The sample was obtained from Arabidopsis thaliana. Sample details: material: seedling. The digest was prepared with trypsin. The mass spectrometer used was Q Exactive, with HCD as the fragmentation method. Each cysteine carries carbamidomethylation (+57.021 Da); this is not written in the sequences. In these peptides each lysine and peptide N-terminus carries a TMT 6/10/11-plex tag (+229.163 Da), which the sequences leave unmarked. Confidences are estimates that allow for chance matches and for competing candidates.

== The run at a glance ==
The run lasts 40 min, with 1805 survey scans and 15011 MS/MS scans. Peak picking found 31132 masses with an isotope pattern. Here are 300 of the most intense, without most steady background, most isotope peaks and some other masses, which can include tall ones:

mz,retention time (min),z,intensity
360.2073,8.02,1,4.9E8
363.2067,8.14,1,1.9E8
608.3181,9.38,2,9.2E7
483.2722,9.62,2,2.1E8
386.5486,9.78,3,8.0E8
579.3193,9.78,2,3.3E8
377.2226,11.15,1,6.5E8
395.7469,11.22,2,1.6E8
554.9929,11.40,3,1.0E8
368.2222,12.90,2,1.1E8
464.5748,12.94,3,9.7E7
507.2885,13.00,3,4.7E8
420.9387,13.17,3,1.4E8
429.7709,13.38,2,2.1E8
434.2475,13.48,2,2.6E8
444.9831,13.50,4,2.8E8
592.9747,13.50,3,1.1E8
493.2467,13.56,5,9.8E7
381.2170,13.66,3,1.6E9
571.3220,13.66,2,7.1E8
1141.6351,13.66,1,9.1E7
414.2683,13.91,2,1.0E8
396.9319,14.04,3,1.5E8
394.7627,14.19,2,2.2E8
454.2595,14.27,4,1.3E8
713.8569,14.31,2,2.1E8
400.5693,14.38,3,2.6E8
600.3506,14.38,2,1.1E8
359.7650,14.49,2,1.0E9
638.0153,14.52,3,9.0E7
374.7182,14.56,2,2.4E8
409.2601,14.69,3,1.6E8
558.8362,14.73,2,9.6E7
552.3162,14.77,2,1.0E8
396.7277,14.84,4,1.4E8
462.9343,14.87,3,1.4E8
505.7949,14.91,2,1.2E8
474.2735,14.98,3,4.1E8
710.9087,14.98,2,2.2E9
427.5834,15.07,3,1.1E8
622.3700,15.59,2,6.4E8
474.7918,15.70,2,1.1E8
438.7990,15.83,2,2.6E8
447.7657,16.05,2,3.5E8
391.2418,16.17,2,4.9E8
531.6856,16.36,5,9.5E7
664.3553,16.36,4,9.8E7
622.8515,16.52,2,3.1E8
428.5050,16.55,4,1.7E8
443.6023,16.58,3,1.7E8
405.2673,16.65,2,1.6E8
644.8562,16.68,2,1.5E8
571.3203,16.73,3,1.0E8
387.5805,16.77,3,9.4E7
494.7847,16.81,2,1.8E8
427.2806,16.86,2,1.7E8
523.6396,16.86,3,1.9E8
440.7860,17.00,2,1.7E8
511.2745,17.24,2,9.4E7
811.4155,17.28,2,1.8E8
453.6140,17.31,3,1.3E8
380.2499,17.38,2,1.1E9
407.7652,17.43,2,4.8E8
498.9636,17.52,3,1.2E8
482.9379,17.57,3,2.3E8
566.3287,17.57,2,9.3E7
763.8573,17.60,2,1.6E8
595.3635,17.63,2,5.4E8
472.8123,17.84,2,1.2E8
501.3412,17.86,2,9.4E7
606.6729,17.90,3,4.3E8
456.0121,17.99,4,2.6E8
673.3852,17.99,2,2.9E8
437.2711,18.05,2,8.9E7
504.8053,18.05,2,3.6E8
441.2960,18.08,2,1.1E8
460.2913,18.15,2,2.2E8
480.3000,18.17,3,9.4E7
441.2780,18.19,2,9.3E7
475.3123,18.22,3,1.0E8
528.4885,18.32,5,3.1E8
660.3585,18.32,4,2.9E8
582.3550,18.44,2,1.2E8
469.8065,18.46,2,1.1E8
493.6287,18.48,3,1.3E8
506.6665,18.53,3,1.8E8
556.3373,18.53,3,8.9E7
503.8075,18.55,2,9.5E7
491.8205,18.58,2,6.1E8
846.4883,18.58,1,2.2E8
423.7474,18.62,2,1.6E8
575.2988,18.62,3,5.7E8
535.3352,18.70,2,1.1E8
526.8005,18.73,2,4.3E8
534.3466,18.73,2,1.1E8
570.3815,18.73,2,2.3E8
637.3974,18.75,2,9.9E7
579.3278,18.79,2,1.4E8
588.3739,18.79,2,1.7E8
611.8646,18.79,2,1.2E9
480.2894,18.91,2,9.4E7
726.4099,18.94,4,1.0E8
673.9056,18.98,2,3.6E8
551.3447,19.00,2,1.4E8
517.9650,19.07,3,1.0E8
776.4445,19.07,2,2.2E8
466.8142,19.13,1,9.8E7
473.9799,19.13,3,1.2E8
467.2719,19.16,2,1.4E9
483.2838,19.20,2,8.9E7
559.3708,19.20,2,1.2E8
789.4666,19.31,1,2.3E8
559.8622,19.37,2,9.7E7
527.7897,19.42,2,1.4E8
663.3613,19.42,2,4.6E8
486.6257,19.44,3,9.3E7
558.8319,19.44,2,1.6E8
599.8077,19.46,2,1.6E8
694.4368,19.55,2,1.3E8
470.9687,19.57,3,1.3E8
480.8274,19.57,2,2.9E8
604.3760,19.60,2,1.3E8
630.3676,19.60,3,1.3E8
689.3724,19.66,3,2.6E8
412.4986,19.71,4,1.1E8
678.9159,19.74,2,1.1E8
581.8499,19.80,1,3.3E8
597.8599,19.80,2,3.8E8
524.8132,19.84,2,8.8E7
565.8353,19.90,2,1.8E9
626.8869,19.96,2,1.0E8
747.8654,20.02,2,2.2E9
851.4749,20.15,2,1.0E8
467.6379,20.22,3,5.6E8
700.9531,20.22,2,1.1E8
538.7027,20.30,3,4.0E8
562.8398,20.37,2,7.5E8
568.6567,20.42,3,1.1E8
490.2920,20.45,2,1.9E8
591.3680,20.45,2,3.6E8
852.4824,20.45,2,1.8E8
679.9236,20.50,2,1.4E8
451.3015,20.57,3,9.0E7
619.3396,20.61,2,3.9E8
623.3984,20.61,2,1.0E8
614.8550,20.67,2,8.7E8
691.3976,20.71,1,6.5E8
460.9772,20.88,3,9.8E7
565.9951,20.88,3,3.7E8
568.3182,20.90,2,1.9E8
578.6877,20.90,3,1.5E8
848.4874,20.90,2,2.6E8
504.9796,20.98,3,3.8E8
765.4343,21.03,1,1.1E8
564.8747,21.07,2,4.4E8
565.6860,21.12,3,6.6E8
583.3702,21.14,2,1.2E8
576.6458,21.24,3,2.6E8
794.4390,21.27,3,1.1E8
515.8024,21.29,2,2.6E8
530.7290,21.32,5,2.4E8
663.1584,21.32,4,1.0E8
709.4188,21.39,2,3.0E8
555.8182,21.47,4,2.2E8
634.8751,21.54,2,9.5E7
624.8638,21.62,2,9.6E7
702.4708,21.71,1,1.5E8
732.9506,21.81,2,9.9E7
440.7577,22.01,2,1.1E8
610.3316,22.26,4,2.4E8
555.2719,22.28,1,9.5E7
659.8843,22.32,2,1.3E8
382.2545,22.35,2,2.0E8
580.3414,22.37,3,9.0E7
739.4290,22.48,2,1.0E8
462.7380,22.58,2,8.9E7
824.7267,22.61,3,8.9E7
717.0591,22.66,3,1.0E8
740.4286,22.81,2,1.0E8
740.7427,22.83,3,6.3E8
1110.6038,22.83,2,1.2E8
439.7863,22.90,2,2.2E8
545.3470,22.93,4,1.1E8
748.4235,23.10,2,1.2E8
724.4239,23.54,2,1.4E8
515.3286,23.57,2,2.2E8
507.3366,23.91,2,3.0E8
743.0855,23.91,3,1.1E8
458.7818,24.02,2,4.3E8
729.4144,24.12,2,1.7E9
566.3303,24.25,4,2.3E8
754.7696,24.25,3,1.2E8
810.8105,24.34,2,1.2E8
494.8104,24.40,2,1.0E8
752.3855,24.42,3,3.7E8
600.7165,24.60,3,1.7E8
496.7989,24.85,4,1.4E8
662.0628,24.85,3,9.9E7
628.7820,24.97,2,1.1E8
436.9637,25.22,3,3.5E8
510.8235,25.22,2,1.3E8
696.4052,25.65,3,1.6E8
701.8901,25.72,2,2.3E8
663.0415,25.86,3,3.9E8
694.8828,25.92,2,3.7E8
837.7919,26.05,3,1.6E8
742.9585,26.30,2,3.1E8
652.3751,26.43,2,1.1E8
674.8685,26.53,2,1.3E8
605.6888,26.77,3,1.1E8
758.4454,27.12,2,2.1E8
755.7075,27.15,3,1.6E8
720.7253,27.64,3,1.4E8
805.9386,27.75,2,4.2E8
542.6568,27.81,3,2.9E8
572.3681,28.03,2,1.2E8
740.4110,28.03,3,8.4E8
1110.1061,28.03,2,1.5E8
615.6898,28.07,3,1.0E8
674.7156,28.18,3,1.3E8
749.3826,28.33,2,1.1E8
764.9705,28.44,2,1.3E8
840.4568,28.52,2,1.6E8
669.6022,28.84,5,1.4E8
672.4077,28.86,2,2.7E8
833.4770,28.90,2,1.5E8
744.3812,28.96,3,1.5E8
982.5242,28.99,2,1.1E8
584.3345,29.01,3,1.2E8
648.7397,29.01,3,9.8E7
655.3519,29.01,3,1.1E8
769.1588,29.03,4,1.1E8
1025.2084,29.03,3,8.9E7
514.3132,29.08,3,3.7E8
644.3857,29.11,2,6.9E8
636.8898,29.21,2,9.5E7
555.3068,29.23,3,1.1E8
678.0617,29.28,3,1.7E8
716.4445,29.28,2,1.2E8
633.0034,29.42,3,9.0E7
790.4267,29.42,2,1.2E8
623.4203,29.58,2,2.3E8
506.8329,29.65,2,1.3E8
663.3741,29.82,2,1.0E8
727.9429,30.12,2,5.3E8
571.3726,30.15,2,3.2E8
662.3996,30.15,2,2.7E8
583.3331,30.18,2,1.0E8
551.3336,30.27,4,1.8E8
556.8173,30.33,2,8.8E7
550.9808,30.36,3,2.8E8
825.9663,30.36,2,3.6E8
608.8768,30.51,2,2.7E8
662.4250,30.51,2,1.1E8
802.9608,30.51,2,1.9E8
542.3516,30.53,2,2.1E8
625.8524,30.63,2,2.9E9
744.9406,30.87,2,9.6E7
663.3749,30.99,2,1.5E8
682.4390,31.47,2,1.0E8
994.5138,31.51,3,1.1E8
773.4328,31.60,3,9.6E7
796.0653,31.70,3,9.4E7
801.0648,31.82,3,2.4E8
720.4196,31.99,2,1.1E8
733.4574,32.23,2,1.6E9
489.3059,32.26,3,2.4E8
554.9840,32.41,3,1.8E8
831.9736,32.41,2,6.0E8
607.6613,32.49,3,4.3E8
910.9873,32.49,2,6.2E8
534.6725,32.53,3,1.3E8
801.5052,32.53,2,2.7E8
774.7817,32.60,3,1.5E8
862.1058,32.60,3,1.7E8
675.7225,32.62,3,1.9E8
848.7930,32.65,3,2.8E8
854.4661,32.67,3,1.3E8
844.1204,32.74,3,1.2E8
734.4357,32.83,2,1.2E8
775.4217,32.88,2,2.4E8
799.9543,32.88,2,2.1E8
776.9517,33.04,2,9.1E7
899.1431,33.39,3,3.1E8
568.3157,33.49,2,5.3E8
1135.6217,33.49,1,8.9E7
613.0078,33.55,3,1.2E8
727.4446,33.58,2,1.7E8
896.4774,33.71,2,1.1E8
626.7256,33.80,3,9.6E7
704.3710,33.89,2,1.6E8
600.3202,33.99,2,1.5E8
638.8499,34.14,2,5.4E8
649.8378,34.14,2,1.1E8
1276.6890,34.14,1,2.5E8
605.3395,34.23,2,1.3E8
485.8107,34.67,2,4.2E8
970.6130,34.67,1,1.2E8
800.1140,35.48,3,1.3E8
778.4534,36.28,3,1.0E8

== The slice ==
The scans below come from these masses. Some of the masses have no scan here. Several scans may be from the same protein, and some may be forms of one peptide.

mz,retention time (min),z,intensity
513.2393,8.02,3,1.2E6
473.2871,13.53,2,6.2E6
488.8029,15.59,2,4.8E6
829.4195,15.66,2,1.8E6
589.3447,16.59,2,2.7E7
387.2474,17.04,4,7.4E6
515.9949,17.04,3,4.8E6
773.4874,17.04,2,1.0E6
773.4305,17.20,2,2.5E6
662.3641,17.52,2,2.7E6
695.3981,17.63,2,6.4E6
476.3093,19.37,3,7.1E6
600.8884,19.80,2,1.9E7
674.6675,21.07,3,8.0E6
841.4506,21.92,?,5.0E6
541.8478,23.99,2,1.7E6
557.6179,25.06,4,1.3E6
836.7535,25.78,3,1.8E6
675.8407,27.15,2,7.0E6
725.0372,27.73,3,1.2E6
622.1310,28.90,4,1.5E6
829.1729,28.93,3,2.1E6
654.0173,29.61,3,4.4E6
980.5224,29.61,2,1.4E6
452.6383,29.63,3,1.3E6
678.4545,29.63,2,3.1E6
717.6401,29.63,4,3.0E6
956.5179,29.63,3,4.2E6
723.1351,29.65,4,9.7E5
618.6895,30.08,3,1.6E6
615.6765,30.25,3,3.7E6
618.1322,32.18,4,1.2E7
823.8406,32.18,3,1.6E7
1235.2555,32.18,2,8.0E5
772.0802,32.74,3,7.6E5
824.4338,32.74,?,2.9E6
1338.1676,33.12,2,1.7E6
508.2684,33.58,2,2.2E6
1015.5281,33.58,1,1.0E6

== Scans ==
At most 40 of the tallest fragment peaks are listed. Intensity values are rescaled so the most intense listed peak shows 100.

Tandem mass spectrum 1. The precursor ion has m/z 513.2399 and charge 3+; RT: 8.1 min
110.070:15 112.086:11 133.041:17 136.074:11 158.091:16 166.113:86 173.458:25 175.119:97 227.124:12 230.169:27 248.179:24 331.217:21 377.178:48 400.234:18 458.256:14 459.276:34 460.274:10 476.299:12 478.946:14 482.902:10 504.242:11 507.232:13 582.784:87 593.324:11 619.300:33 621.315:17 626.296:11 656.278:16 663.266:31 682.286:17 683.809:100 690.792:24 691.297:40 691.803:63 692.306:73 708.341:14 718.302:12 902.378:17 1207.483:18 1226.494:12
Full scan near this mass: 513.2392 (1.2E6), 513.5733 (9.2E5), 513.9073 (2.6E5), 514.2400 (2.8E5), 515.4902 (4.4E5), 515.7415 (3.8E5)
Peak labels:
| m/z | ion |
|---|---|
| 175.119 | y1 |
| 166.113 | y2²⁺ |
| 331.217 | b1 |
| 459.276 | b2 |
| 619.300 | b3 |
| 1207.483 | b8 |
| 158.091 | y1-NH3 |
| 902.378 | y7-NH3 |
| 507.232 | parent-H2O³⁺ |
| 112.086 | imm(R-NH3) |
| 133.041 | imm(C(cam)) |
| 230.169 | tag ion |
Assignment: TQCPSECDRR [very high, 98%]

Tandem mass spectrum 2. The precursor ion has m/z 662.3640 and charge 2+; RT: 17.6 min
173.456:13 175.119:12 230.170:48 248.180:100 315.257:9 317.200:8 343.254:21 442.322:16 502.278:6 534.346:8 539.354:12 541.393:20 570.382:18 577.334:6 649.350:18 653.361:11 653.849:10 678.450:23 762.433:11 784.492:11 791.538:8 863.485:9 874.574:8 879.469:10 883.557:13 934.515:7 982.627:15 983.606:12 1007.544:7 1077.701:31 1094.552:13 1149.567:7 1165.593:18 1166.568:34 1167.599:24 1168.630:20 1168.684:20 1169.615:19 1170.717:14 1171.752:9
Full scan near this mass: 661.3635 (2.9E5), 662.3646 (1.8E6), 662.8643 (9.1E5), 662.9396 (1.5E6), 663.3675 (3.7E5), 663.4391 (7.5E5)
Peak labels:
| m/z | ion |
|---|---|
| 175.119 | y1 |
| 879.469 | y8 |
| 1007.544 | y9 |
| 317.200 | b1 |
| 502.278 | b3 |
| 649.350 | b4 |
| 762.433 | b5 |
| 863.485 | b6 |
| 934.515 | b7 |
| 653.361 | parent-H2O²⁺ |
| 653.849 | parent-NH3²⁺ |
| 230.170 | tag ion |
Assignment: SQGFITAQSR [very high, 99%]

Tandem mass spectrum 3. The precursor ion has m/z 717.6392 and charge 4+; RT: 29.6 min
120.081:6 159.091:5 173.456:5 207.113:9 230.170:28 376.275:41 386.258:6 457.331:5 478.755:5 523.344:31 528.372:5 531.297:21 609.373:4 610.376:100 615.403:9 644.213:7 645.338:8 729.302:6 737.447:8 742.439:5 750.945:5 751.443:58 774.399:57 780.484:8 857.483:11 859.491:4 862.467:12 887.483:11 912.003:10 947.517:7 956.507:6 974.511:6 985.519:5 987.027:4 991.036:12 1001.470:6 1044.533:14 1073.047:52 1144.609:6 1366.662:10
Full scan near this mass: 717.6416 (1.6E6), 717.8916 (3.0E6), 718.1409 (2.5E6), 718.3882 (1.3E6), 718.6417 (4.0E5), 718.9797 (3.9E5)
Peak labels:
| m/z | ion |
|---|---|
| 376.275 | y1 |
| 523.344 | y2 |
| 610.376 | y3 |
| 780.484 | y5 |
| 1366.662 | y11 |
| 862.467 | y12²⁺ |
| 912.003 | y13²⁺ |
| 947.517 | y14²⁺ |
| 991.036 | y15²⁺ |
| 531.297 | b3 |
| 774.399 | b5 |
| 887.483 | b6 |
| 974.511 | b7 |
| 1144.609 | b9 |
| 751.443 | b10²⁺ |
| 857.483 | b12²⁺ |
| 987.027 | b15²⁺ |
| 1044.533 | b16²⁺ |
| 1073.047 | b17²⁺ |
| 956.507 | b7-H2O |
| 742.439 | b10-H2O²⁺ |
| 859.491 | a6 |
| 457.331 | internal-VK |
| 528.372 | internal-AVK |
| 615.403 | internal-SAVK |
| 120.081 | imm(F) |
| 159.091 | imm(W) |
| 230.170 | tag ion |
Assignment: TAEWGLSAVKPDSGDDGISFK [very high, 99%]

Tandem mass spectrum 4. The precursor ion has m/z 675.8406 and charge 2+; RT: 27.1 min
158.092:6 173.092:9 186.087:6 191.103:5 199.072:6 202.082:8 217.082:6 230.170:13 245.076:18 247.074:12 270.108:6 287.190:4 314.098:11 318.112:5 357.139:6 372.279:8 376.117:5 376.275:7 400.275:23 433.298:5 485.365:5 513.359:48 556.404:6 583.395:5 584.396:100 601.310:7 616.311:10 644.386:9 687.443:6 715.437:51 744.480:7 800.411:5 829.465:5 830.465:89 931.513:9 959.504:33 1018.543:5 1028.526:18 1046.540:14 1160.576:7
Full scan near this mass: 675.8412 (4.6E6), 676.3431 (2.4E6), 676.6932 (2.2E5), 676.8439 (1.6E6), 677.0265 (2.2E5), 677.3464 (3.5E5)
Peak labels:
| m/z | ion |
|---|---|
| 191.103 | y2 |
| 287.190 | b1 |
| 400.275 | b2 |
| 513.359 | b3 |
| 584.396 | b4 |
| 715.437 | b5 |
| 830.465 | b6 |
| 959.504 | b7 |
| 1046.540 | b8 |
| 1160.576 | b9 |
| 173.092 | y2-H2O |
| 1028.526 | b8-H2O |
| 372.279 | a2 |
| 485.365 | a3 |
| 556.404 | a4 |
| 687.443 | a5 |
| 931.513 | a7 |
| 1018.543 | a8 |
| 158.092 | internal-NA-CO |
| 186.087 | internal-NA |
| 199.072 | internal-ES-H2O |
| 202.082 | internal-SN |
| 217.082 | internal-ES |
| 245.076 | internal-DE |
| 247.074 | internal-MD |
| 318.112 | internal-AMD |
| 376.117 | internal-MDE |
| 230.170 | tag ion |
Assignment: GILAMDESNAT [very high, 99%]

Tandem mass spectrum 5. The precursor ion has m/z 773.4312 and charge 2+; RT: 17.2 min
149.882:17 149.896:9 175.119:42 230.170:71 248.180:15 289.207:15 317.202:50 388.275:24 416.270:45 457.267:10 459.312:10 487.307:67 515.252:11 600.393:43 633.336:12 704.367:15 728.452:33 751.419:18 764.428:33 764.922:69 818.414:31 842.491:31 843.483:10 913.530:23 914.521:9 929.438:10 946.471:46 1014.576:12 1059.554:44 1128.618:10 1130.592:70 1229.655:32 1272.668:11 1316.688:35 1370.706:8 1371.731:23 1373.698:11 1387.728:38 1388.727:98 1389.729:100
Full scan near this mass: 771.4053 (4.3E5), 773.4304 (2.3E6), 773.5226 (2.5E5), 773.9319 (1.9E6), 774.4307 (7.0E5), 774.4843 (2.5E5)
Peak labels:
| m/z | ion |
|---|---|
| 175.119 | y1 |
| 633.336 | y6 |
| 704.367 | y7 |
| 818.414 | y8 |
| 946.471 | y9 |
| 1059.554 | y10 |
| 1130.592 | y11 |
| 1229.655 | y12 |
| 317.202 | b1 |
| 416.270 | b2 |
| 487.307 | b3 |
| 600.393 | b4 |
| 728.452 | b5 |
| 842.491 | b6 |
| 913.530 | b7 |
| 1014.576 | b8 |
| 1128.618 | b9 |
| 1272.668 | b11 |
| 1371.731 | b12 |
| 515.252 | y5-NH3 |
| 929.438 | y9-NH3 |
| 289.207 | a1 |
| 388.275 | a2 |
| 459.312 | a3 |
| 764.428 | parent-H2O²⁺ |
| 764.922 | parent-NH3²⁺ |
| 230.170 | tag ion |
Assignment: SVALQNATNSGVR [very high, 99%]

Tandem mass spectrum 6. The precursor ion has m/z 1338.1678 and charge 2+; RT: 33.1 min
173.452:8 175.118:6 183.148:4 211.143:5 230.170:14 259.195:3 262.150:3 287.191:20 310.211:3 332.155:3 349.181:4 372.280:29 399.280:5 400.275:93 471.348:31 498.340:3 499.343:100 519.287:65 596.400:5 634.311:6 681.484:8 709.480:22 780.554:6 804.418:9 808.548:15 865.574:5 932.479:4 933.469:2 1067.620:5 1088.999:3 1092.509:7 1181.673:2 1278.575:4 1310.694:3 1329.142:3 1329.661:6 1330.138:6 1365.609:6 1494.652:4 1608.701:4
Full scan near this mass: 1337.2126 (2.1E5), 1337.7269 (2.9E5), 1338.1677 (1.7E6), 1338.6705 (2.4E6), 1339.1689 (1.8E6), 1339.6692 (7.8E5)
Peak labels:
| m/z | ion |
|---|---|
| 175.118 | y1 |
| 262.150 | y2 |
| 349.181 | y3 |
| 519.287 | y5 |
| 634.311 | y6 |
| 804.418 | y8 |
| 932.479 | y9 |
| 1092.509 | y10 |
| 1278.575 | y11 |
| 1365.609 | y12 |
| 1494.652 | y13 |
| 1608.701 | y14 |
| 1088.999 | y20²⁺ |
| 287.191 | b1 |
| 400.275 | b2 |
| 499.343 | b3 |
| 596.400 | b4 |
| 709.480 | b5 |
| 808.548 | b6 |
| 865.574 | b7 |
| 1067.620 | b9 |
| 1181.673 | b10 |
| 332.155 | y3-NH3 |
| 259.195 | a1 |
| 372.280 | a2 |
| 471.348 | a3 |
| 681.484 | a5 |
| 780.554 | a6 |
| 1329.661 | parent-NH3²⁺ |
| 183.148 | internal-PL-CO |
| 211.143 | internal-PL |
| 310.211 | internal-LVP |
| 230.170 | tag ion |
Assignment: GLVPLVGSN(deam)NESWCQGLDGLSSR [very high, 98%]

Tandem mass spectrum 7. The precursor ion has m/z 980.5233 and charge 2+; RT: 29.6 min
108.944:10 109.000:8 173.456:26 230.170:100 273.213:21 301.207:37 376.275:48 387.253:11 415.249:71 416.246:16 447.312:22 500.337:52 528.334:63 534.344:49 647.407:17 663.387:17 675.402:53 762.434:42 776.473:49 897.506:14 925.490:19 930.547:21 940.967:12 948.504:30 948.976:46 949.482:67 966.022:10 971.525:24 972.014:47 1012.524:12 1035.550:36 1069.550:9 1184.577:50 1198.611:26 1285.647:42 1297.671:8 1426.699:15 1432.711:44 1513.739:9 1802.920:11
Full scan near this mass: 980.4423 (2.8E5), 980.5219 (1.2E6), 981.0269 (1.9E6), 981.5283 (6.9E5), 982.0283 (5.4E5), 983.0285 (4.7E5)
Peak labels:
| m/z | ion |
|---|---|
| 376.275 | y1 |
| 447.312 | y2 |
| 534.344 | y3 |
| 663.387 | y4 |
| 776.473 | y5 |
| 1035.550 | y8 |
| 1198.611 | y9 |
| 1285.647 | y10 |
| 1432.711 | y11 |
| 301.207 | b1 |
| 415.249 | b2 |
| 528.334 | b3 |
| 675.402 | b4 |
| 762.434 | b5 |
| 925.490 | b6 |
| 1012.524 | b7 |
| 1069.550 | b8 |
| 1184.577 | b9 |
| 1297.671 | b10 |
| 1426.699 | b11 |
| 1513.739 | b12 |
| 273.213 | a1 |
| 387.253 | a2 |
| 500.337 | a3 |
| 647.407 | a4 |
| 897.506 | a6 |
| 971.525 | parent-H2O²⁺ |
| 972.014 | parent-NH3²⁺ |
| 230.170 | tag ion |
Assignment: ANIFSYSGDLESAK [very high, 99%]

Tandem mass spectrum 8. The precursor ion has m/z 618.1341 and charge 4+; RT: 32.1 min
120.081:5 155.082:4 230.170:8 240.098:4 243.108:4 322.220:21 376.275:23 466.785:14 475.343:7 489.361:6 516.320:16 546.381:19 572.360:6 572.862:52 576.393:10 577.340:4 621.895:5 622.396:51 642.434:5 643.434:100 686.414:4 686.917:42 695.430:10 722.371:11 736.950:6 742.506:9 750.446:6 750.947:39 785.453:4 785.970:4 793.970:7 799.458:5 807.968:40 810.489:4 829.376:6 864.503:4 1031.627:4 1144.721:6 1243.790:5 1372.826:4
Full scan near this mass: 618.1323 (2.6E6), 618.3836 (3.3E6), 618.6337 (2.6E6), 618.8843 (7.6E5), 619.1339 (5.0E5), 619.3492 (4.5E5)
Peak labels:
| m/z | ion |
|---|---|
| 376.275 | y1 |
| 489.361 | y2 |
| 546.381 | y3 |
| 643.434 | y4 |
| 322.220 | y4²⁺ |
| 742.506 | y5 |
| 466.785 | b4²⁺ |
| 1031.627 | b5 |
| 516.320 | b5²⁺ |
| 1144.721 | b6 |
| 572.862 | b6²⁺ |
| 1243.790 | b7 |
| 622.396 | b7²⁺ |
| 1372.826 | b8 |
| 686.917 | b8²⁺ |
| 750.947 | b9²⁺ |
| 807.968 | b10²⁺ |
| 864.503 | b11²⁺ |
| 799.458 | b10-NH3²⁺ |
| 155.082 | internal-PG |
| 243.108 | internal-QN |
| 230.170 | tag ion |
Assignment: KMVDVLVEQNIVPGIK [very high, 99%]

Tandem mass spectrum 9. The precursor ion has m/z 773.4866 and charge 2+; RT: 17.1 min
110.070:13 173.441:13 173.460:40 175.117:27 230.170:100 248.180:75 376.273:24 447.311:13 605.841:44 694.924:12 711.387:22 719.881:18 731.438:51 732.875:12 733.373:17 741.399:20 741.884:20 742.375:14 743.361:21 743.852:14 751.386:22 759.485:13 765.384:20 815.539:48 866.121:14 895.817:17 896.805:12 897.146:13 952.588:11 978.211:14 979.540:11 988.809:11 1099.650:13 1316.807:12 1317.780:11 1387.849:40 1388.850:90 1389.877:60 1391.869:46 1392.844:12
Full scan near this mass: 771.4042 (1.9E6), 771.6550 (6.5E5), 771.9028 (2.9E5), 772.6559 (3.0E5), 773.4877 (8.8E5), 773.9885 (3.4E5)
Peak labels:
| m/z | ion |
|---|---|
| 376.273 | y1 |
| 447.311 | y2 |
| 731.438 | y4 |
| 815.539 | b3 |
| 952.588 | b4 |
| 1099.650 | b5 |
| 110.070 | imm(H) |
| 230.170 | tag ion |
Assignment: IKDHFAK [high, 95%]

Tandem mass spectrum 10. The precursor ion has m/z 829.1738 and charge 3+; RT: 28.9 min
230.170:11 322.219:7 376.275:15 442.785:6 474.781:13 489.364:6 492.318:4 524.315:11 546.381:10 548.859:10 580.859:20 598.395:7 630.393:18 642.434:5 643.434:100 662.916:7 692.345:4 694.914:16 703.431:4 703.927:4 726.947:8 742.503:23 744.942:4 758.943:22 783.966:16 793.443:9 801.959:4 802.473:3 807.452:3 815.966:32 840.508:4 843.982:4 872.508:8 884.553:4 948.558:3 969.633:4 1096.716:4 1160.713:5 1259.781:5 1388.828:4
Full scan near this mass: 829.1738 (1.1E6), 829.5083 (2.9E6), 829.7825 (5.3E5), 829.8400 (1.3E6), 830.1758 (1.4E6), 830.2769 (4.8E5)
Compared with scan 8, this peptide measures about 15.99 Da heavier. The peaks in common include scan 8's y1, y2, y3, y4, y4²⁺ and y5. Shifted by that mass, divided by the ion's charge: that scan's b4²⁺ to 474.781, b5²⁺ to 524.315, b6 to 1160.713, b6²⁺ to 580.859, b7 to 1259.781.
Peak labels:
| m/z | ion |
|---|---|
| 376.275 | y1 |
| 489.364 | y2 |
| 546.381 | y3 |
| 643.434 | y4 |
| 322.219 | y4²⁺ |
| 742.503 | y5 |
| 969.633 | y7 |
| 948.558 | b4 |
| 474.781 | b4²⁺ |
| 524.315 | b5²⁺ |
| 1160.713 | b6 |
| 580.859 | b6²⁺ |
| 1259.781 | b7 |
| 630.393 | b7²⁺ |
| 1388.828 | b8 |
| 694.914 | b8²⁺ |
| 758.943 | b9²⁺ |
| 815.966 | b10²⁺ |
| 872.508 | b11²⁺ |
| 1096.716 | b6-CH4SO |
| 807.452 | b10-NH3²⁺ |
| 230.170 | tag ion |
Assignment: KM(ox)VDVLVEQNIVPGIK [very high, 99%]

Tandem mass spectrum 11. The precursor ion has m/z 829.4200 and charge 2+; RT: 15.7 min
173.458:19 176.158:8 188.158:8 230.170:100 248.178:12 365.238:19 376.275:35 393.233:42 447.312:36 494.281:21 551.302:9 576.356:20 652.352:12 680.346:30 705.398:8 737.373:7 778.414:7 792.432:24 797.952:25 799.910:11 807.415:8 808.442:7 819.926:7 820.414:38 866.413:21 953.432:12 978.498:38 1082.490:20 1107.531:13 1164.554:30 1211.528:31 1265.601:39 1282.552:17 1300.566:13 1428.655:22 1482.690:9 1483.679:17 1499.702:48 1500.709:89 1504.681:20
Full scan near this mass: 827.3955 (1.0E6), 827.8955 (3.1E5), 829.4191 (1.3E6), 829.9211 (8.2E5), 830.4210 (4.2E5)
Peak labels:
| m/z | ion |
|---|---|
| 376.275 | y1 |
| 447.312 | y2 |
| 576.356 | y3 |
| 705.398 | y4 |
| 792.432 | y5 |
| 978.498 | y7 |
| 1107.531 | y8 |
| 1164.554 | y9 |
| 1265.601 | y10 |
| 393.233 | b1 |
| 494.281 | b2 |
| 551.302 | b3 |
| 680.346 | b4 |
| 737.373 | b5 |
| 866.413 | b6 |
| 953.432 | b7 |
| 1082.490 | b8 |
| 1211.528 | b9 |
| 1282.552 | b10 |
| 365.238 | a1 |
| 652.352 | a4 |
| 820.414 | parent-H2O²⁺ |
| 230.170 | tag ion |
Assignment: YTGEGESEEAK [very high, 99%]

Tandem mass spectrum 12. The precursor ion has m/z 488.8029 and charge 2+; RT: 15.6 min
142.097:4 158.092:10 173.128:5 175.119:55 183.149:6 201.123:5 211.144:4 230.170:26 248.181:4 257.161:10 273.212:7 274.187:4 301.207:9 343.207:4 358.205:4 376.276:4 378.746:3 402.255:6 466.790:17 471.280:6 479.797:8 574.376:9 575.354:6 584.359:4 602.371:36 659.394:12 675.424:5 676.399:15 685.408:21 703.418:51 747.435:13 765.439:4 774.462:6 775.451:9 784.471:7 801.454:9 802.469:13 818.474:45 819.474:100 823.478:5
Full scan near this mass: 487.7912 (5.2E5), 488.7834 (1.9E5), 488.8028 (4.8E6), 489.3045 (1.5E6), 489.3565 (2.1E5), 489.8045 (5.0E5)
Peak labels:
| m/z | ion |
|---|---|
| 175.119 | y1 |
| 274.187 | y2 |
| 575.354 | y5 |
| 676.399 | y6 |
| 301.207 | b1 |
| 402.255 | b2 |
| 602.371 | b4 |
| 703.418 | b5 |
| 158.092 | y1-NH3 |
| 257.161 | y2-NH3 |
| 358.205 | y3-NH3 |
| 471.280 | b3-H2O |
| 584.359 | b4-H2O |
| 685.408 | b5-H2O |
| 784.471 | b6-H2O |
| 273.212 | a1 |
| 574.376 | a4 |
| 675.424 | a5 |
| 479.797 | parent-H2O²⁺ |
| 173.128 | internal-SL-CO |
| 201.123 | internal-SL |
| 230.170 | tag ion |
Assignment: ATSLTVR [very high, 98%]

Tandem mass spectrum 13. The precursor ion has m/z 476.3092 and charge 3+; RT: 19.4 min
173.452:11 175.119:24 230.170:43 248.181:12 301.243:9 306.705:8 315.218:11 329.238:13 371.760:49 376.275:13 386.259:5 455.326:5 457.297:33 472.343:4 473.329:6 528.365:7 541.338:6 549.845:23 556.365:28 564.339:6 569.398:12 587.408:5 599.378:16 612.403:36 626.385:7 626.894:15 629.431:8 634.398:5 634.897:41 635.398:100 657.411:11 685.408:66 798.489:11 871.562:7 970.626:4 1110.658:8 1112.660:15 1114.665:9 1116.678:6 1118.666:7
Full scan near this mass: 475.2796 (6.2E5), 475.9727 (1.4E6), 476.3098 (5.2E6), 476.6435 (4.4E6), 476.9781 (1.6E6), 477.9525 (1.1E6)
Peak labels:
| m/z | ion |
|---|---|
| 175.119 | y1 |
| 629.431 | y3 |
| 315.218 | y3²⁺ |
| 371.760 | y4²⁺ |
| 871.562 | y5 |
| 970.626 | y6 |
| 549.845 | y7²⁺ |
| 329.238 | b1 |
| 457.297 | b2 |
| 556.365 | b3 |
| 685.408 | b4 |
| 798.489 | b5 |
| 612.403 | y3-NH3 |
| 306.705 | y3-NH3²⁺ |
| 301.243 | a1 |
| 528.365 | a3 |
| 657.411 | a4 |
| 230.170 | tag ion |
Assignment: VQVEIPKR [very high, 99%]

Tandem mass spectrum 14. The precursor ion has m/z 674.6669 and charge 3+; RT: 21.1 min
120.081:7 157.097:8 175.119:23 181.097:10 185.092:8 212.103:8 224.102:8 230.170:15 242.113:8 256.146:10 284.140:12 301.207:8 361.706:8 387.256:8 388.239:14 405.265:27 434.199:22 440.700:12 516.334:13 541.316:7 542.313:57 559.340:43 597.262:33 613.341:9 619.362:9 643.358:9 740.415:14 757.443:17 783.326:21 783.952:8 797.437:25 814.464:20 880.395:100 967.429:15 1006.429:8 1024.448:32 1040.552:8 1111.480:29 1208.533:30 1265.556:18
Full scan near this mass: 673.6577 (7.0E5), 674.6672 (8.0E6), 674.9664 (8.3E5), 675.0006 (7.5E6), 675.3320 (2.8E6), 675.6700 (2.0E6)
Peak labels: -
Assignment: no peptide assigned

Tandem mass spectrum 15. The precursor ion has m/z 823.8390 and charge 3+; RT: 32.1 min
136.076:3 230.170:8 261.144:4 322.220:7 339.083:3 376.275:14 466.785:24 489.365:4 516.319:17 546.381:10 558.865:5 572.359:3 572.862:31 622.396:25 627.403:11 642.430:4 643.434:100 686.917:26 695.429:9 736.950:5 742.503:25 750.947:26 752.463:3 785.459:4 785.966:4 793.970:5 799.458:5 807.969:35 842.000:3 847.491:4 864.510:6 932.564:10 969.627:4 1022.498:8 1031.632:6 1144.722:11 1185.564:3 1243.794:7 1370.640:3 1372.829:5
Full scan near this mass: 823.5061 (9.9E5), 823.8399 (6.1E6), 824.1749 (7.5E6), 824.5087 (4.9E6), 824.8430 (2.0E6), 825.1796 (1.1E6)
Same neutral mass as scan 8, at another charge and at about the same time. The peaks in common include that scan's b10²⁺, b11²⁺, y1, y2, y3, y4, y4²⁺ and y5.
Peak labels:
| m/z | ion |
|---|---|
| 376.275 | y1 |
| 489.365 | y2 |
| 546.381 | y3 |
| 643.434 | y4 |
| 322.220 | y4²⁺ |
| 742.503 | y5 |
| 969.627 | y7 |
| 932.564 | b4 |
| 466.785 | b4²⁺ |
| 1031.632 | b5 |
| 516.319 | b5²⁺ |
| 1144.722 | b6 |
| 572.862 | b6²⁺ |
| 1243.794 | b7 |
| 622.396 | b7²⁺ |
| 1372.829 | b8 |
| 686.917 | b8²⁺ |
| 750.947 | b9²⁺ |
| 807.969 | b10²⁺ |
| 864.510 | b11²⁺ |
| 799.458 | b10-NH3²⁺ |
| 230.170 | tag ion |
Assignment: KMVDVLVEQNIVPGIK [very high, 99%]

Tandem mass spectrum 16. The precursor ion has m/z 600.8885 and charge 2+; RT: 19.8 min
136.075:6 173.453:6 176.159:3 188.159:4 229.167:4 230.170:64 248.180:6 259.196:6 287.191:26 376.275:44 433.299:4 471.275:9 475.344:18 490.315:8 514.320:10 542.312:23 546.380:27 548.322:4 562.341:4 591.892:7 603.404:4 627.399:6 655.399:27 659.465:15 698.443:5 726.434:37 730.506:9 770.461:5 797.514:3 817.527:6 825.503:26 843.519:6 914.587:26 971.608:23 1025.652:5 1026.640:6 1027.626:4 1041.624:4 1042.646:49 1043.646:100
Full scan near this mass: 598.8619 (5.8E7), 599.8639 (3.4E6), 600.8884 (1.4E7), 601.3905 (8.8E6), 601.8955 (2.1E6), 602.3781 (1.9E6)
Peak labels:
| m/z | ion |
|---|---|
| 376.275 | y1 |
| 475.344 | y2 |
| 546.380 | y3 |
| 659.465 | y4 |
| 730.506 | y5 |
| 817.527 | y6 |
| 914.587 | y7 |
| 287.191 | b1 |
| 471.275 | b3 |
| 542.312 | b4 |
| 655.399 | b5 |
| 726.434 | b6 |
| 825.503 | b7 |
| 259.196 | a1 |
| 514.320 | a4 |
| 627.399 | a5 |
| 698.443 | a6 |
| 230.170 | tag ion |
Assignment: GPSALAVK [very high, 99%]

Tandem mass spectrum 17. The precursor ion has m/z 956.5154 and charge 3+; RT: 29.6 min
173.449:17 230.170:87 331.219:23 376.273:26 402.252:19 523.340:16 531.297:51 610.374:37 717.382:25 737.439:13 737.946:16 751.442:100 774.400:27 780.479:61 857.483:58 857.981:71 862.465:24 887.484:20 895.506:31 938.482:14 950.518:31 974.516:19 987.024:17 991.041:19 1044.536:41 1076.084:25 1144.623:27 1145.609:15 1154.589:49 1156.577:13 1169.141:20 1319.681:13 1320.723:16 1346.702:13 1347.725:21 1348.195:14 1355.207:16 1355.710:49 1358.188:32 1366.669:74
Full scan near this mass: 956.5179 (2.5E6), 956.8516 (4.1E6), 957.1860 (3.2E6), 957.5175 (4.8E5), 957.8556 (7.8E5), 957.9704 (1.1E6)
Same neutral mass as scan 3, in a different charge state and at about the same time. Recurring here: scan 3's b16²⁺, y1, y2, y3, y5, y11, y12²⁺ and y15²⁺.
Peak labels:
| m/z | ion |
|---|---|
| 376.273 | y1 |
| 523.340 | y2 |
| 610.374 | y3 |
| 780.479 | y5 |
| 895.506 | y6 |
| 1154.589 | y9 |
| 1366.669 | y11 |
| 862.465 | y12²⁺ |
| 991.041 | y15²⁺ |
| 1076.084 | y17²⁺ |
| 1169.141 | y18²⁺ |
| 331.219 | b1 |
| 402.252 | b2 |
| 531.297 | b3 |
| 717.382 | b4 |
| 774.400 | b5 |
| 887.484 | b6 |
| 974.516 | b7 |
| 1144.623 | b9 |
| 751.442 | b10²⁺ |
| 857.483 | b12²⁺ |
| 987.024 | b15²⁺ |
| 1044.536 | b16²⁺ |
| 950.518 | parent-H2O³⁺ |
| 230.170 | tag ion |
| 857.981 | b12²⁺+i |
Assignment: TAEWGLSAVKPDSGDDGISFK [very high, 99%]

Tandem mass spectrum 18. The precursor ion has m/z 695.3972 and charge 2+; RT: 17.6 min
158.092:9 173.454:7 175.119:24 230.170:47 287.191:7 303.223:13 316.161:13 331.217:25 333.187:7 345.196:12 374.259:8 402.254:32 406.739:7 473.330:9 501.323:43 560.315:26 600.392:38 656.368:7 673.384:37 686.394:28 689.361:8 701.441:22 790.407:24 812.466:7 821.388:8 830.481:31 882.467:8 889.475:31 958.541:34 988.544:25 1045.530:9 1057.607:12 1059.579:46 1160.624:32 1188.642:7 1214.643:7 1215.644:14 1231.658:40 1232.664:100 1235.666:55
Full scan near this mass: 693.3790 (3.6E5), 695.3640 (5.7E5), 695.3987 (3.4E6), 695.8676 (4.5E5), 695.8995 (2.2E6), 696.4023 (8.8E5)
Peak labels:
| m/z | ion |
|---|---|
| 175.119 | y1 |
| 333.187 | y3 |
| 560.315 | y5 |
| 689.361 | y6 |
| 790.407 | y7 |
| 889.475 | y8 |
| 988.544 | y9 |
| 1059.579 | y10 |
| 331.217 | b1 |
| 402.254 | b2 |
| 501.323 | b3 |
| 600.392 | b4 |
| 701.441 | b5 |
| 830.481 | b6 |
| 958.541 | b7 |
| 1057.607 | b8 |
| 158.092 | y1-NH3 |
| 316.161 | y3-NH3 |
| 812.466 | b6-H2O |
| 303.223 | a1 |
| 374.259 | a2 |
| 473.330 | a3 |
| 686.394 | parent-H2O²⁺ |
| 230.170 | tag ion |
Assignment: TAVVTEQVTGR [very high, 99%]

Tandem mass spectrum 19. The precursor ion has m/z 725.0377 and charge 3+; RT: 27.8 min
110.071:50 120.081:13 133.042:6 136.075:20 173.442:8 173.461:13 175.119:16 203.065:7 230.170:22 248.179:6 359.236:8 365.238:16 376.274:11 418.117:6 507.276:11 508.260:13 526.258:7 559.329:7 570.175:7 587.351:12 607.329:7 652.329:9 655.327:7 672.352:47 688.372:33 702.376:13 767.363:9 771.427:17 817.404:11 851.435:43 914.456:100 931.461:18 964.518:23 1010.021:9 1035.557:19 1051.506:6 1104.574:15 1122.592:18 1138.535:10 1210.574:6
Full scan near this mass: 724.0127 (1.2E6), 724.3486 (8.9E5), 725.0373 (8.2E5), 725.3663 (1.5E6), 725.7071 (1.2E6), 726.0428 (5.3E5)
Peak labels:
| m/z | ion |
|---|---|
| 175.119 | y1 |
| 359.236 | y3 |
| 587.351 | y5 |
| 702.376 | y6 |
| 817.404 | y7 |
| 914.456 | y8 |
| 1051.506 | y9 |
| 526.258 | y9²⁺ |
| 559.329 | b3 |
| 688.372 | b4 |
| 851.435 | b5 |
| 964.518 | b6 |
| 1035.557 | b7 |
| 1122.592 | b8 |
| 1104.574 | b8-H2O |
| 110.071 | imm(H) |
| 136.075 | imm(Y) |
| 230.170 | tag ion |
Assignment: SLEEYLASHPDDVEALR [very high, 99%]

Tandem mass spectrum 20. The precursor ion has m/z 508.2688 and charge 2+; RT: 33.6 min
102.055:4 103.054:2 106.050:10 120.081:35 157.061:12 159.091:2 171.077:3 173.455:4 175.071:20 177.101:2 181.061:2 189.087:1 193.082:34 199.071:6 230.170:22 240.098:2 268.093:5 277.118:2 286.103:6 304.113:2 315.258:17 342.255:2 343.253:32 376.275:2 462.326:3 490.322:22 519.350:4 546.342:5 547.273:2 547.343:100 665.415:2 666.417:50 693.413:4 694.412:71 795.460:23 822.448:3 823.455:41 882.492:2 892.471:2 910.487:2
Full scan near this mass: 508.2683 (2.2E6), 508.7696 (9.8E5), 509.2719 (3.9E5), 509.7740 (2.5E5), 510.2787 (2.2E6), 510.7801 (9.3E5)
Peak labels:
| m/z | ion |
|---|---|
| 106.050 | y1 |
| 193.082 | y2 |
| 343.253 | b1 |
| 490.322 | b2 |
| 547.343 | b3 |
| 694.412 | b4 |
| 823.455 | b5 |
| 910.487 | b6 |
| 175.071 | y2-H2O |
| 304.113 | y3-H2O |
| 892.471 | b6-H2O |
| 315.258 | a1 |
| 462.326 | a2 |
| 519.350 | a3 |
| 666.417 | a4 |
| 795.460 | a5 |
| 882.492 | a6 |
| 277.118 | internal-FE |
| 102.055 | imm(E) |
| 120.081 | imm(F) |
| 230.170 | tag ion |
Assignment: IFGFESS [very high, 99%]

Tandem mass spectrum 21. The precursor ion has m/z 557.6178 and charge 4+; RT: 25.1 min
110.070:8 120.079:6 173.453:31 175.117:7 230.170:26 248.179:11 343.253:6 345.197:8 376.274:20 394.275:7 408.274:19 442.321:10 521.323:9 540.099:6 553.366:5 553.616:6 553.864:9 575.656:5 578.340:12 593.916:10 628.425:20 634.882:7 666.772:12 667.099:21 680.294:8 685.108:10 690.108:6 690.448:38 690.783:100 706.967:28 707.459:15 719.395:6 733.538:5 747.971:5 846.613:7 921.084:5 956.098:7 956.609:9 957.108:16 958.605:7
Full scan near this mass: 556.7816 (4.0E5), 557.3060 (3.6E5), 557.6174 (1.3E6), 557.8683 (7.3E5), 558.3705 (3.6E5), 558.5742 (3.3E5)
Peak labels:
| m/z | ion |
|---|---|
| 376.274 | y1 |
| 733.538 | y2 |
| 846.613 | y3 |
| 593.916 | y6²⁺ |
| 706.967 | y8²⁺ |
| 628.425 | y10³⁺ |
| 345.197 | b1 |
| 408.274 | b3²⁺ |
| 521.323 | b5²⁺ |
| 578.340 | b6²⁺ |
| 634.882 | b7²⁺ |
| 747.971 | b9²⁺ |
| 553.366 | parent-NH3⁴⁺ |
| 230.170 | tag ion |
| 553.616 | parent-NH3⁴⁺+i |
| 553.864 | parent-NH3⁴⁺+2i |
Assignment: DLKPENILLKK [very high, 99%]

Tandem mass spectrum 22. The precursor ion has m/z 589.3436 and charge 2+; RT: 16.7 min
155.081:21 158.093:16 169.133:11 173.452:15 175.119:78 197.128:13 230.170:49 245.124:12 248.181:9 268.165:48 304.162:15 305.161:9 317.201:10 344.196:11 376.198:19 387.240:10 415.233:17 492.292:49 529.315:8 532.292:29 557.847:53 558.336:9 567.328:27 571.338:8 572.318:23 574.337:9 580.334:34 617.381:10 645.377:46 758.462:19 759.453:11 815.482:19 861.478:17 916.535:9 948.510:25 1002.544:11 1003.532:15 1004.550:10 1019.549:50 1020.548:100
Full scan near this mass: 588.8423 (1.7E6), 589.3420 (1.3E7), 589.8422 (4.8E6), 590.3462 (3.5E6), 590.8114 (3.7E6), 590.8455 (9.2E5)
Peak labels:
| m/z | ion |
|---|---|
| 175.119 | y1 |
| 861.478 | y9 |
| 317.201 | b1 |
| 532.292 | b4 |
| 645.377 | b5 |
| 758.462 | b6 |
| 815.482 | b7 |
| 916.535 | b8 |
| 158.093 | y1-NH3 |
| 245.124 | y2-NH3 |
| 617.381 | a5 |
| 580.334 | parent-H2O²⁺ |
| 230.170 | tag ion |
Assignment: SGGTILGTSR [high, 90%]

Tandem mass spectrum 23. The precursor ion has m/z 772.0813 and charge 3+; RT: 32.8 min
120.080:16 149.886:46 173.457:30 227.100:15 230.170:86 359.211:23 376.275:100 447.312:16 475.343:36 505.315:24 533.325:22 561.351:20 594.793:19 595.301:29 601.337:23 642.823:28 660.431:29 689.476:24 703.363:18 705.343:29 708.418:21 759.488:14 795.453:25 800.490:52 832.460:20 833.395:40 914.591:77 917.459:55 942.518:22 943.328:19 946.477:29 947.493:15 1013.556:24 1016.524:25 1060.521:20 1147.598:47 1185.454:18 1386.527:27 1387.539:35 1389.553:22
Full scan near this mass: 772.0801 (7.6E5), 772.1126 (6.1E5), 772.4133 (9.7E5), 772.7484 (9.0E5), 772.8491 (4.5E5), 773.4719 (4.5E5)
Peak labels:
| m/z | ion |
|---|---|
| 376.275 | y1 |
| 447.312 | y2 |
| 561.351 | y3 |
| 708.418 | y4 |
| 795.453 | y5 |
| 942.518 | y6 |
| 1013.556 | y7 |
| 705.343 | b4 |
| 833.395 | b5 |
| 946.477 | b6 |
| 1060.521 | b7 |
| 120.080 | imm(F) |
| 230.170 | tag ion |
Assignment: TCVDQLNQIAFSFNAK [very high, 99%]

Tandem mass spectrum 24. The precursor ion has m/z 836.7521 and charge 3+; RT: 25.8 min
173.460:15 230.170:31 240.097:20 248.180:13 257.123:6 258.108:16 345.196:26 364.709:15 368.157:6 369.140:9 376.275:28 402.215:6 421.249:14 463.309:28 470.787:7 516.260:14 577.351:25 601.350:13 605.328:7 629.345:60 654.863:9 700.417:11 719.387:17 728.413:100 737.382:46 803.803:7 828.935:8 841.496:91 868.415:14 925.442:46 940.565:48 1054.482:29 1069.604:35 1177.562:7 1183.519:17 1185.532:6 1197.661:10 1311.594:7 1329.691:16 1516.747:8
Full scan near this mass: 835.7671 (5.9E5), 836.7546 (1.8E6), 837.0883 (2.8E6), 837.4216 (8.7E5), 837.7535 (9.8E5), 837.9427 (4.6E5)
Peak labels:
| m/z | ion |
|---|---|
| 376.275 | y1 |
| 463.309 | y2 |
| 577.351 | y3 |
| 737.382 | y4 |
| 868.415 | y5 |
| 925.442 | y6 |
| 1054.482 | y7 |
| 1183.519 | y8 |
| 1311.594 | y9 |
| 402.215 | b2 |
| 516.260 | b3 |
| 629.345 | b4 |
| 728.413 | b5 |
| 841.496 | b6 |
| 940.565 | b7 |
| 1069.604 | b8 |
| 1197.661 | b9 |
| 601.350 | a4 |
| 700.417 | a5 |
| 240.097 | internal-EQ-H2O |
| 257.123 | internal-QQ |
| 258.108 | internal-EQ |
| 230.170 | tag ion |
Assignment: GDNLVLVEQQEEGMCNSK [very high, 99%]

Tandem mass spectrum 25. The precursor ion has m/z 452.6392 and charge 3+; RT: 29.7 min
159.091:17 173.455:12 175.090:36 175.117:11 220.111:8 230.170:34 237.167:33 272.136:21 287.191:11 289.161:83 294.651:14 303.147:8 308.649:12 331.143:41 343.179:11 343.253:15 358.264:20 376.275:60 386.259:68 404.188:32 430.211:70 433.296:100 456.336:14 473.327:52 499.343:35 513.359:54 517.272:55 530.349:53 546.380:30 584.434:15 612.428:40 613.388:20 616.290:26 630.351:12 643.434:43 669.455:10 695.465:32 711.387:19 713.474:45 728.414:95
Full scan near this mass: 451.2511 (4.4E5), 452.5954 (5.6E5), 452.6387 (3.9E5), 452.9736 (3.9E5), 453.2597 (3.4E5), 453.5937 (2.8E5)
Peak labels:
| m/z | ion |
|---|---|
| 376.275 | y1 |
| 473.327 | y2 |
| 237.167 | y2²⁺ |
| 530.349 | y3 |
| 643.434 | y4 |
| 343.253 | b1 |
| 456.336 | b2 |
| 513.359 | b3 |
| 612.428 | b4 |
| 713.474 | b5 |
| 358.264 | y1-H2O |
| 695.465 | b5-H2O |
| 584.434 | a4 |
| 230.170 | tag ion |
Assignment: LLGVTLGPK [very high, 99%]
Probable co-eluting peptide: GVLNDLLDNR [z=3] - y1 175.117, y2 289.161, b2 386.259, y3 404.188, b3 499.343, y4 517.272, b4 613.388, y5 630.351, b5 728.414

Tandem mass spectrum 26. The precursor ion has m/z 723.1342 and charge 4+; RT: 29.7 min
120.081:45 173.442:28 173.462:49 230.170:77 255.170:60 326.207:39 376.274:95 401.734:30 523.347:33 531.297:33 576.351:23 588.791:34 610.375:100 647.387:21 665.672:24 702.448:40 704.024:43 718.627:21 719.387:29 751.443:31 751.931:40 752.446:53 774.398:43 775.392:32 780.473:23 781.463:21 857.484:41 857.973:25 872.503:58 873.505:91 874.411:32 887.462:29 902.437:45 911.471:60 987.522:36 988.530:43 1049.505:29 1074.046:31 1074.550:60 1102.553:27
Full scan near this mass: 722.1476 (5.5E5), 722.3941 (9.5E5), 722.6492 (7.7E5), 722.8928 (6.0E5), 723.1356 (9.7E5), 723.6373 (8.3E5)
Peak labels:
| m/z | ion |
|---|---|
| 376.274 | y1 |
| 523.347 | y2 |
| 610.375 | y3 |
| 780.473 | y5 |
| 588.791 | y9²⁺ |
| 531.297 | b3 |
| 774.398 | b5 |
| 751.443 | b10²⁺ |
| 857.484 | b12²⁺ |
| 718.627 | parent-H2O⁴⁺ |
| 120.081 | imm(F) |
| 230.170 | tag ion |
Assignment: TAEWGLSAVKPDSGDDGISFK with a sodium ion in place of a proton (+21.982 Da); the site is not settled [low, 40%]

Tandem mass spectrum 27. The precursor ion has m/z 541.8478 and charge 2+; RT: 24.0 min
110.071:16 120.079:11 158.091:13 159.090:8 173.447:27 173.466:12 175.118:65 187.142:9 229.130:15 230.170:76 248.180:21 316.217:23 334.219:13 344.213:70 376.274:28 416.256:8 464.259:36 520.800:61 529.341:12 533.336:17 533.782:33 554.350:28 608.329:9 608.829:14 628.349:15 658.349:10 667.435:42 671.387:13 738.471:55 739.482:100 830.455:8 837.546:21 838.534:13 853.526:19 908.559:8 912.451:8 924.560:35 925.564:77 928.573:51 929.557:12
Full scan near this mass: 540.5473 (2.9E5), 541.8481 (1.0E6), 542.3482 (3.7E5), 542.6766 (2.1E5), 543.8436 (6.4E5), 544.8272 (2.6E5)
Peak labels:
| m/z | ion |
|---|---|
| 175.118 | y1 |
| 416.256 | y4 |
| 529.341 | y5 |
| 739.482 | y7 |
| 344.213 | b1 |
| 554.350 | b3 |
| 667.435 | b4 |
| 738.471 | b5 |
| 837.546 | b6 |
| 158.091 | y1-NH3 |
| 229.130 | y2-NH3 |
| 316.217 | a1 |
| 533.336 | parent-NH3²⁺ |
| 230.170 | tag ion |
Assignment: NPLLAVAR [very high, 99%]

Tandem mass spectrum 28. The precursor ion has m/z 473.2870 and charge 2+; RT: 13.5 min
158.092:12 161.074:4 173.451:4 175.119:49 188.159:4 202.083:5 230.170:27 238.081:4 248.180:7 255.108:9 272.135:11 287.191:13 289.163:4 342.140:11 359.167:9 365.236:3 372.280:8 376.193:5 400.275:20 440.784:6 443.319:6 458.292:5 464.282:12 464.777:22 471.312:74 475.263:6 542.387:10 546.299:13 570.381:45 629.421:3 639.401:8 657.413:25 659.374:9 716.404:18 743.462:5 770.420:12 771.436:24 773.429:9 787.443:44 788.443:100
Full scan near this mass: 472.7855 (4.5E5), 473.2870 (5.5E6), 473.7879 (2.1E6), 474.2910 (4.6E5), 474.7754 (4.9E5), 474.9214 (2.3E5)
Peak labels:
| m/z | ion |
|---|---|
| 175.119 | y1 |
| 289.163 | y2 |
| 376.193 | y3 |
| 475.263 | y4 |
| 546.299 | y5 |
| 287.191 | b1 |
| 400.275 | b2 |
| 471.312 | b3 |
| 570.381 | b4 |
| 657.413 | b5 |
| 158.092 | y1-NH3 |
| 272.135 | y2-NH3 |
| 359.167 | y3-NH3 |
| 639.401 | b5-H2O |
| 372.280 | a2 |
| 443.319 | a3 |
| 542.387 | a4 |
| 629.421 | a5 |
| 464.282 | parent-H2O²⁺ |
| 464.777 | parent-NH3²⁺ |
| 202.083 | internal-SN |
| 230.170 | tag ion |
Assignment: GLAVSNR [very high, 99%]

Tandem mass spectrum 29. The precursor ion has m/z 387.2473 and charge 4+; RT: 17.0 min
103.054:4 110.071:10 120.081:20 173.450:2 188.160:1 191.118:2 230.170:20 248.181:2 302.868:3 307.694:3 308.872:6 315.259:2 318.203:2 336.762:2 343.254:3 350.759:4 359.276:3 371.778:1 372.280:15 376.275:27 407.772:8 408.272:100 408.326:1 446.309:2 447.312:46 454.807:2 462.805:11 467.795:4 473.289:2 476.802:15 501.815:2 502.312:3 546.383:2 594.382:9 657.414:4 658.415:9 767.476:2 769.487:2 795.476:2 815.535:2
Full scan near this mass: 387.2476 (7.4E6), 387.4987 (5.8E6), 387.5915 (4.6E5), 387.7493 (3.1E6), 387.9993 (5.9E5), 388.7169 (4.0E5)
The same neutral mass as scan 9, at another charge and at about the same time. The peaks in common include that scan's b3, y1 and y2.
Peak labels:
| m/z | ion |
|---|---|
| 376.275 | y1 |
| 447.312 | y2 |
| 594.382 | y3 |
| 343.254 | b1 |
| 350.759 | b2²⁺ |
| 815.535 | b3 |
| 408.272 | b3²⁺ |
| 476.802 | b4²⁺ |
| 318.203 | b4³⁺ |
| 467.795 | b4-H2O²⁺ |
| 315.259 | a1 |
| 473.289 | internal-KD |
| 110.071 | imm(H) |
| 120.081 | imm(F) |
| 230.170 | tag ion |
Assignment: IKDHFAK [very high, 99%]

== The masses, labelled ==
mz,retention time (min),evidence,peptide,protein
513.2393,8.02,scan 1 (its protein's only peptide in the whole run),TQCPSECDRR,GASA4 (rests on one peptide)
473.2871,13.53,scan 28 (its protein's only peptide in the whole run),GLAVSNR,PRL2 (or a close relative) (rests on one peptide)
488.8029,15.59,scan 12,ATSLTVR,FBA2
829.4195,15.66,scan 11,YTGEGESEEAK,FBA2 (or a close relative)
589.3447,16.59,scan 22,SGGTILGTSR,PFK1
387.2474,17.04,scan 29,IKDHFAK,PFK1
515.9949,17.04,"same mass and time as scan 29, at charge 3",IKDHFAK,PFK1
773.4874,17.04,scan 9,IKDHFAK,PFK1
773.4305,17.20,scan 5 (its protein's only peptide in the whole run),SVALQNATNSGVR,VPS45 (rests on one peptide)
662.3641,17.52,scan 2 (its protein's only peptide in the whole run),SQGFITAQSR,PME31 (rests on one peptide)
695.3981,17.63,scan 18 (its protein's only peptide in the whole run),TAVVTEQVTGR,T23J7.130 (rests on one peptide)
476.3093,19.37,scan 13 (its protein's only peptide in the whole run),VQVEIPKR,DJA6 (rests on one peptide)
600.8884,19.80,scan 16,GPSALAVK,FBA2 (or a close relative)
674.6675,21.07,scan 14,unknown,-
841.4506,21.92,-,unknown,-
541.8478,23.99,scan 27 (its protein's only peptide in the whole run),NPLLAVAR,Transducin/WD40 repeat-like superfamily protein (A0A1P8AW47) (rests on one peptide)
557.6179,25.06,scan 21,DLKPENILLKK,PHOT2
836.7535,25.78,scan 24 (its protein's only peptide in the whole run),GDNLVLVEQQEEGMCNSK,Saposin B-type domain-containing protein (A0A5S9XX06) (rests on one peptide)
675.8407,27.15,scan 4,GILAMDESNAT,FBA2
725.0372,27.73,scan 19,SLEEYLASHPDDVEALR,Uncharacterized protein (A0A5S9X4W7)
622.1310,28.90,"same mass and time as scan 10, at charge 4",KM(ox)VDVLVEQNIVPGIK,FBA2 (or a close relative)
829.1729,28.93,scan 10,KM(ox)VDVLVEQNIVPGIK,FBA2 (or a close relative)
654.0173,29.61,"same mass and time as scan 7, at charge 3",ANIFSYSGDLESAK,Uncharacterized protein (A0A5S9X4W7)
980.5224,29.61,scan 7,ANIFSYSGDLESAK,Uncharacterized protein (A0A5S9X4W7)
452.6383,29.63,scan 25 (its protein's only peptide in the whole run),LLGVTLGPK,CPN60B4 (rests on one peptide)
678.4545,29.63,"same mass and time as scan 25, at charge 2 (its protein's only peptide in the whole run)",LLGVTLGPK,CPN60B4 (rests on one peptide)
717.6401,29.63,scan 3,TAEWGLSAVKPDSGDDGISFK,PHOT2
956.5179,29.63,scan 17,TAEWGLSAVKPDSGDDGISFK,PHOT2
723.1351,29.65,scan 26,TAEWGLSAVKPDSGDDGISFK + a sodium ion in place of a proton (+21.982 Da) (site open) (only a guess),"PHOT2, if the peptide is right"
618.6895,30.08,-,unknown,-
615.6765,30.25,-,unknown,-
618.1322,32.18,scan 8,KMVDVLVEQNIVPGIK,FBA2 (or a close relative)
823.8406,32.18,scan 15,KMVDVLVEQNIVPGIK,FBA2 (or a close relative)
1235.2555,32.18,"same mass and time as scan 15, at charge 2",KMVDVLVEQNIVPGIK,FBA2 (or a close relative)
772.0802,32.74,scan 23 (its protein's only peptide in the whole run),TCVDQLNQIAFSFNAK,At5g45950 (rests on one peptide)
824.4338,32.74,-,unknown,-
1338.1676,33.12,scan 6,GLVPLVGSN(deam)NESWCQGLDGLSSR,FBA2
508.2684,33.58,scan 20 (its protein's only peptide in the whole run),IFGFESS,THO3 (rests on one peptide)
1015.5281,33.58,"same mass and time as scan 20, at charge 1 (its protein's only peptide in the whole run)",IFGFESS,THO3 (rests on one peptide)

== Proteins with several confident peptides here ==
- Scans 3, 17 and 21: 2 peptides of Phototropin-2 (PHOT2, P93025). These scans cover residues 70-90 and 702-712 of its 915 residues. Scan 26 may belong here too.
- Scans 4, 6, 8, 10, 11, 12, 15 and 16: 6 peptides of Fructose-bisphosphate aldolase 2, chloroplastic (FBA2, Q944G9). These scans cover residues 40-46, 68-78, 131-146, 150-172, 195-202 and 378-388 of its 398 residues. 3 of the peptides could also come from a close relative.
- Scans 7 and 19: 2 peptides of Uncharacterized protein (At2g37400, A0A5S9X4W7). These scans cover residues 118-134 and 171-184 of its 333 residues.
- Scans 9, 22 and 29: 2 peptides of ATP-dependent 6-phosphofructokinase 1 (PFK1, Q9M0F9). These scans cover residues 156-165 and 357-363 of its 473 residues.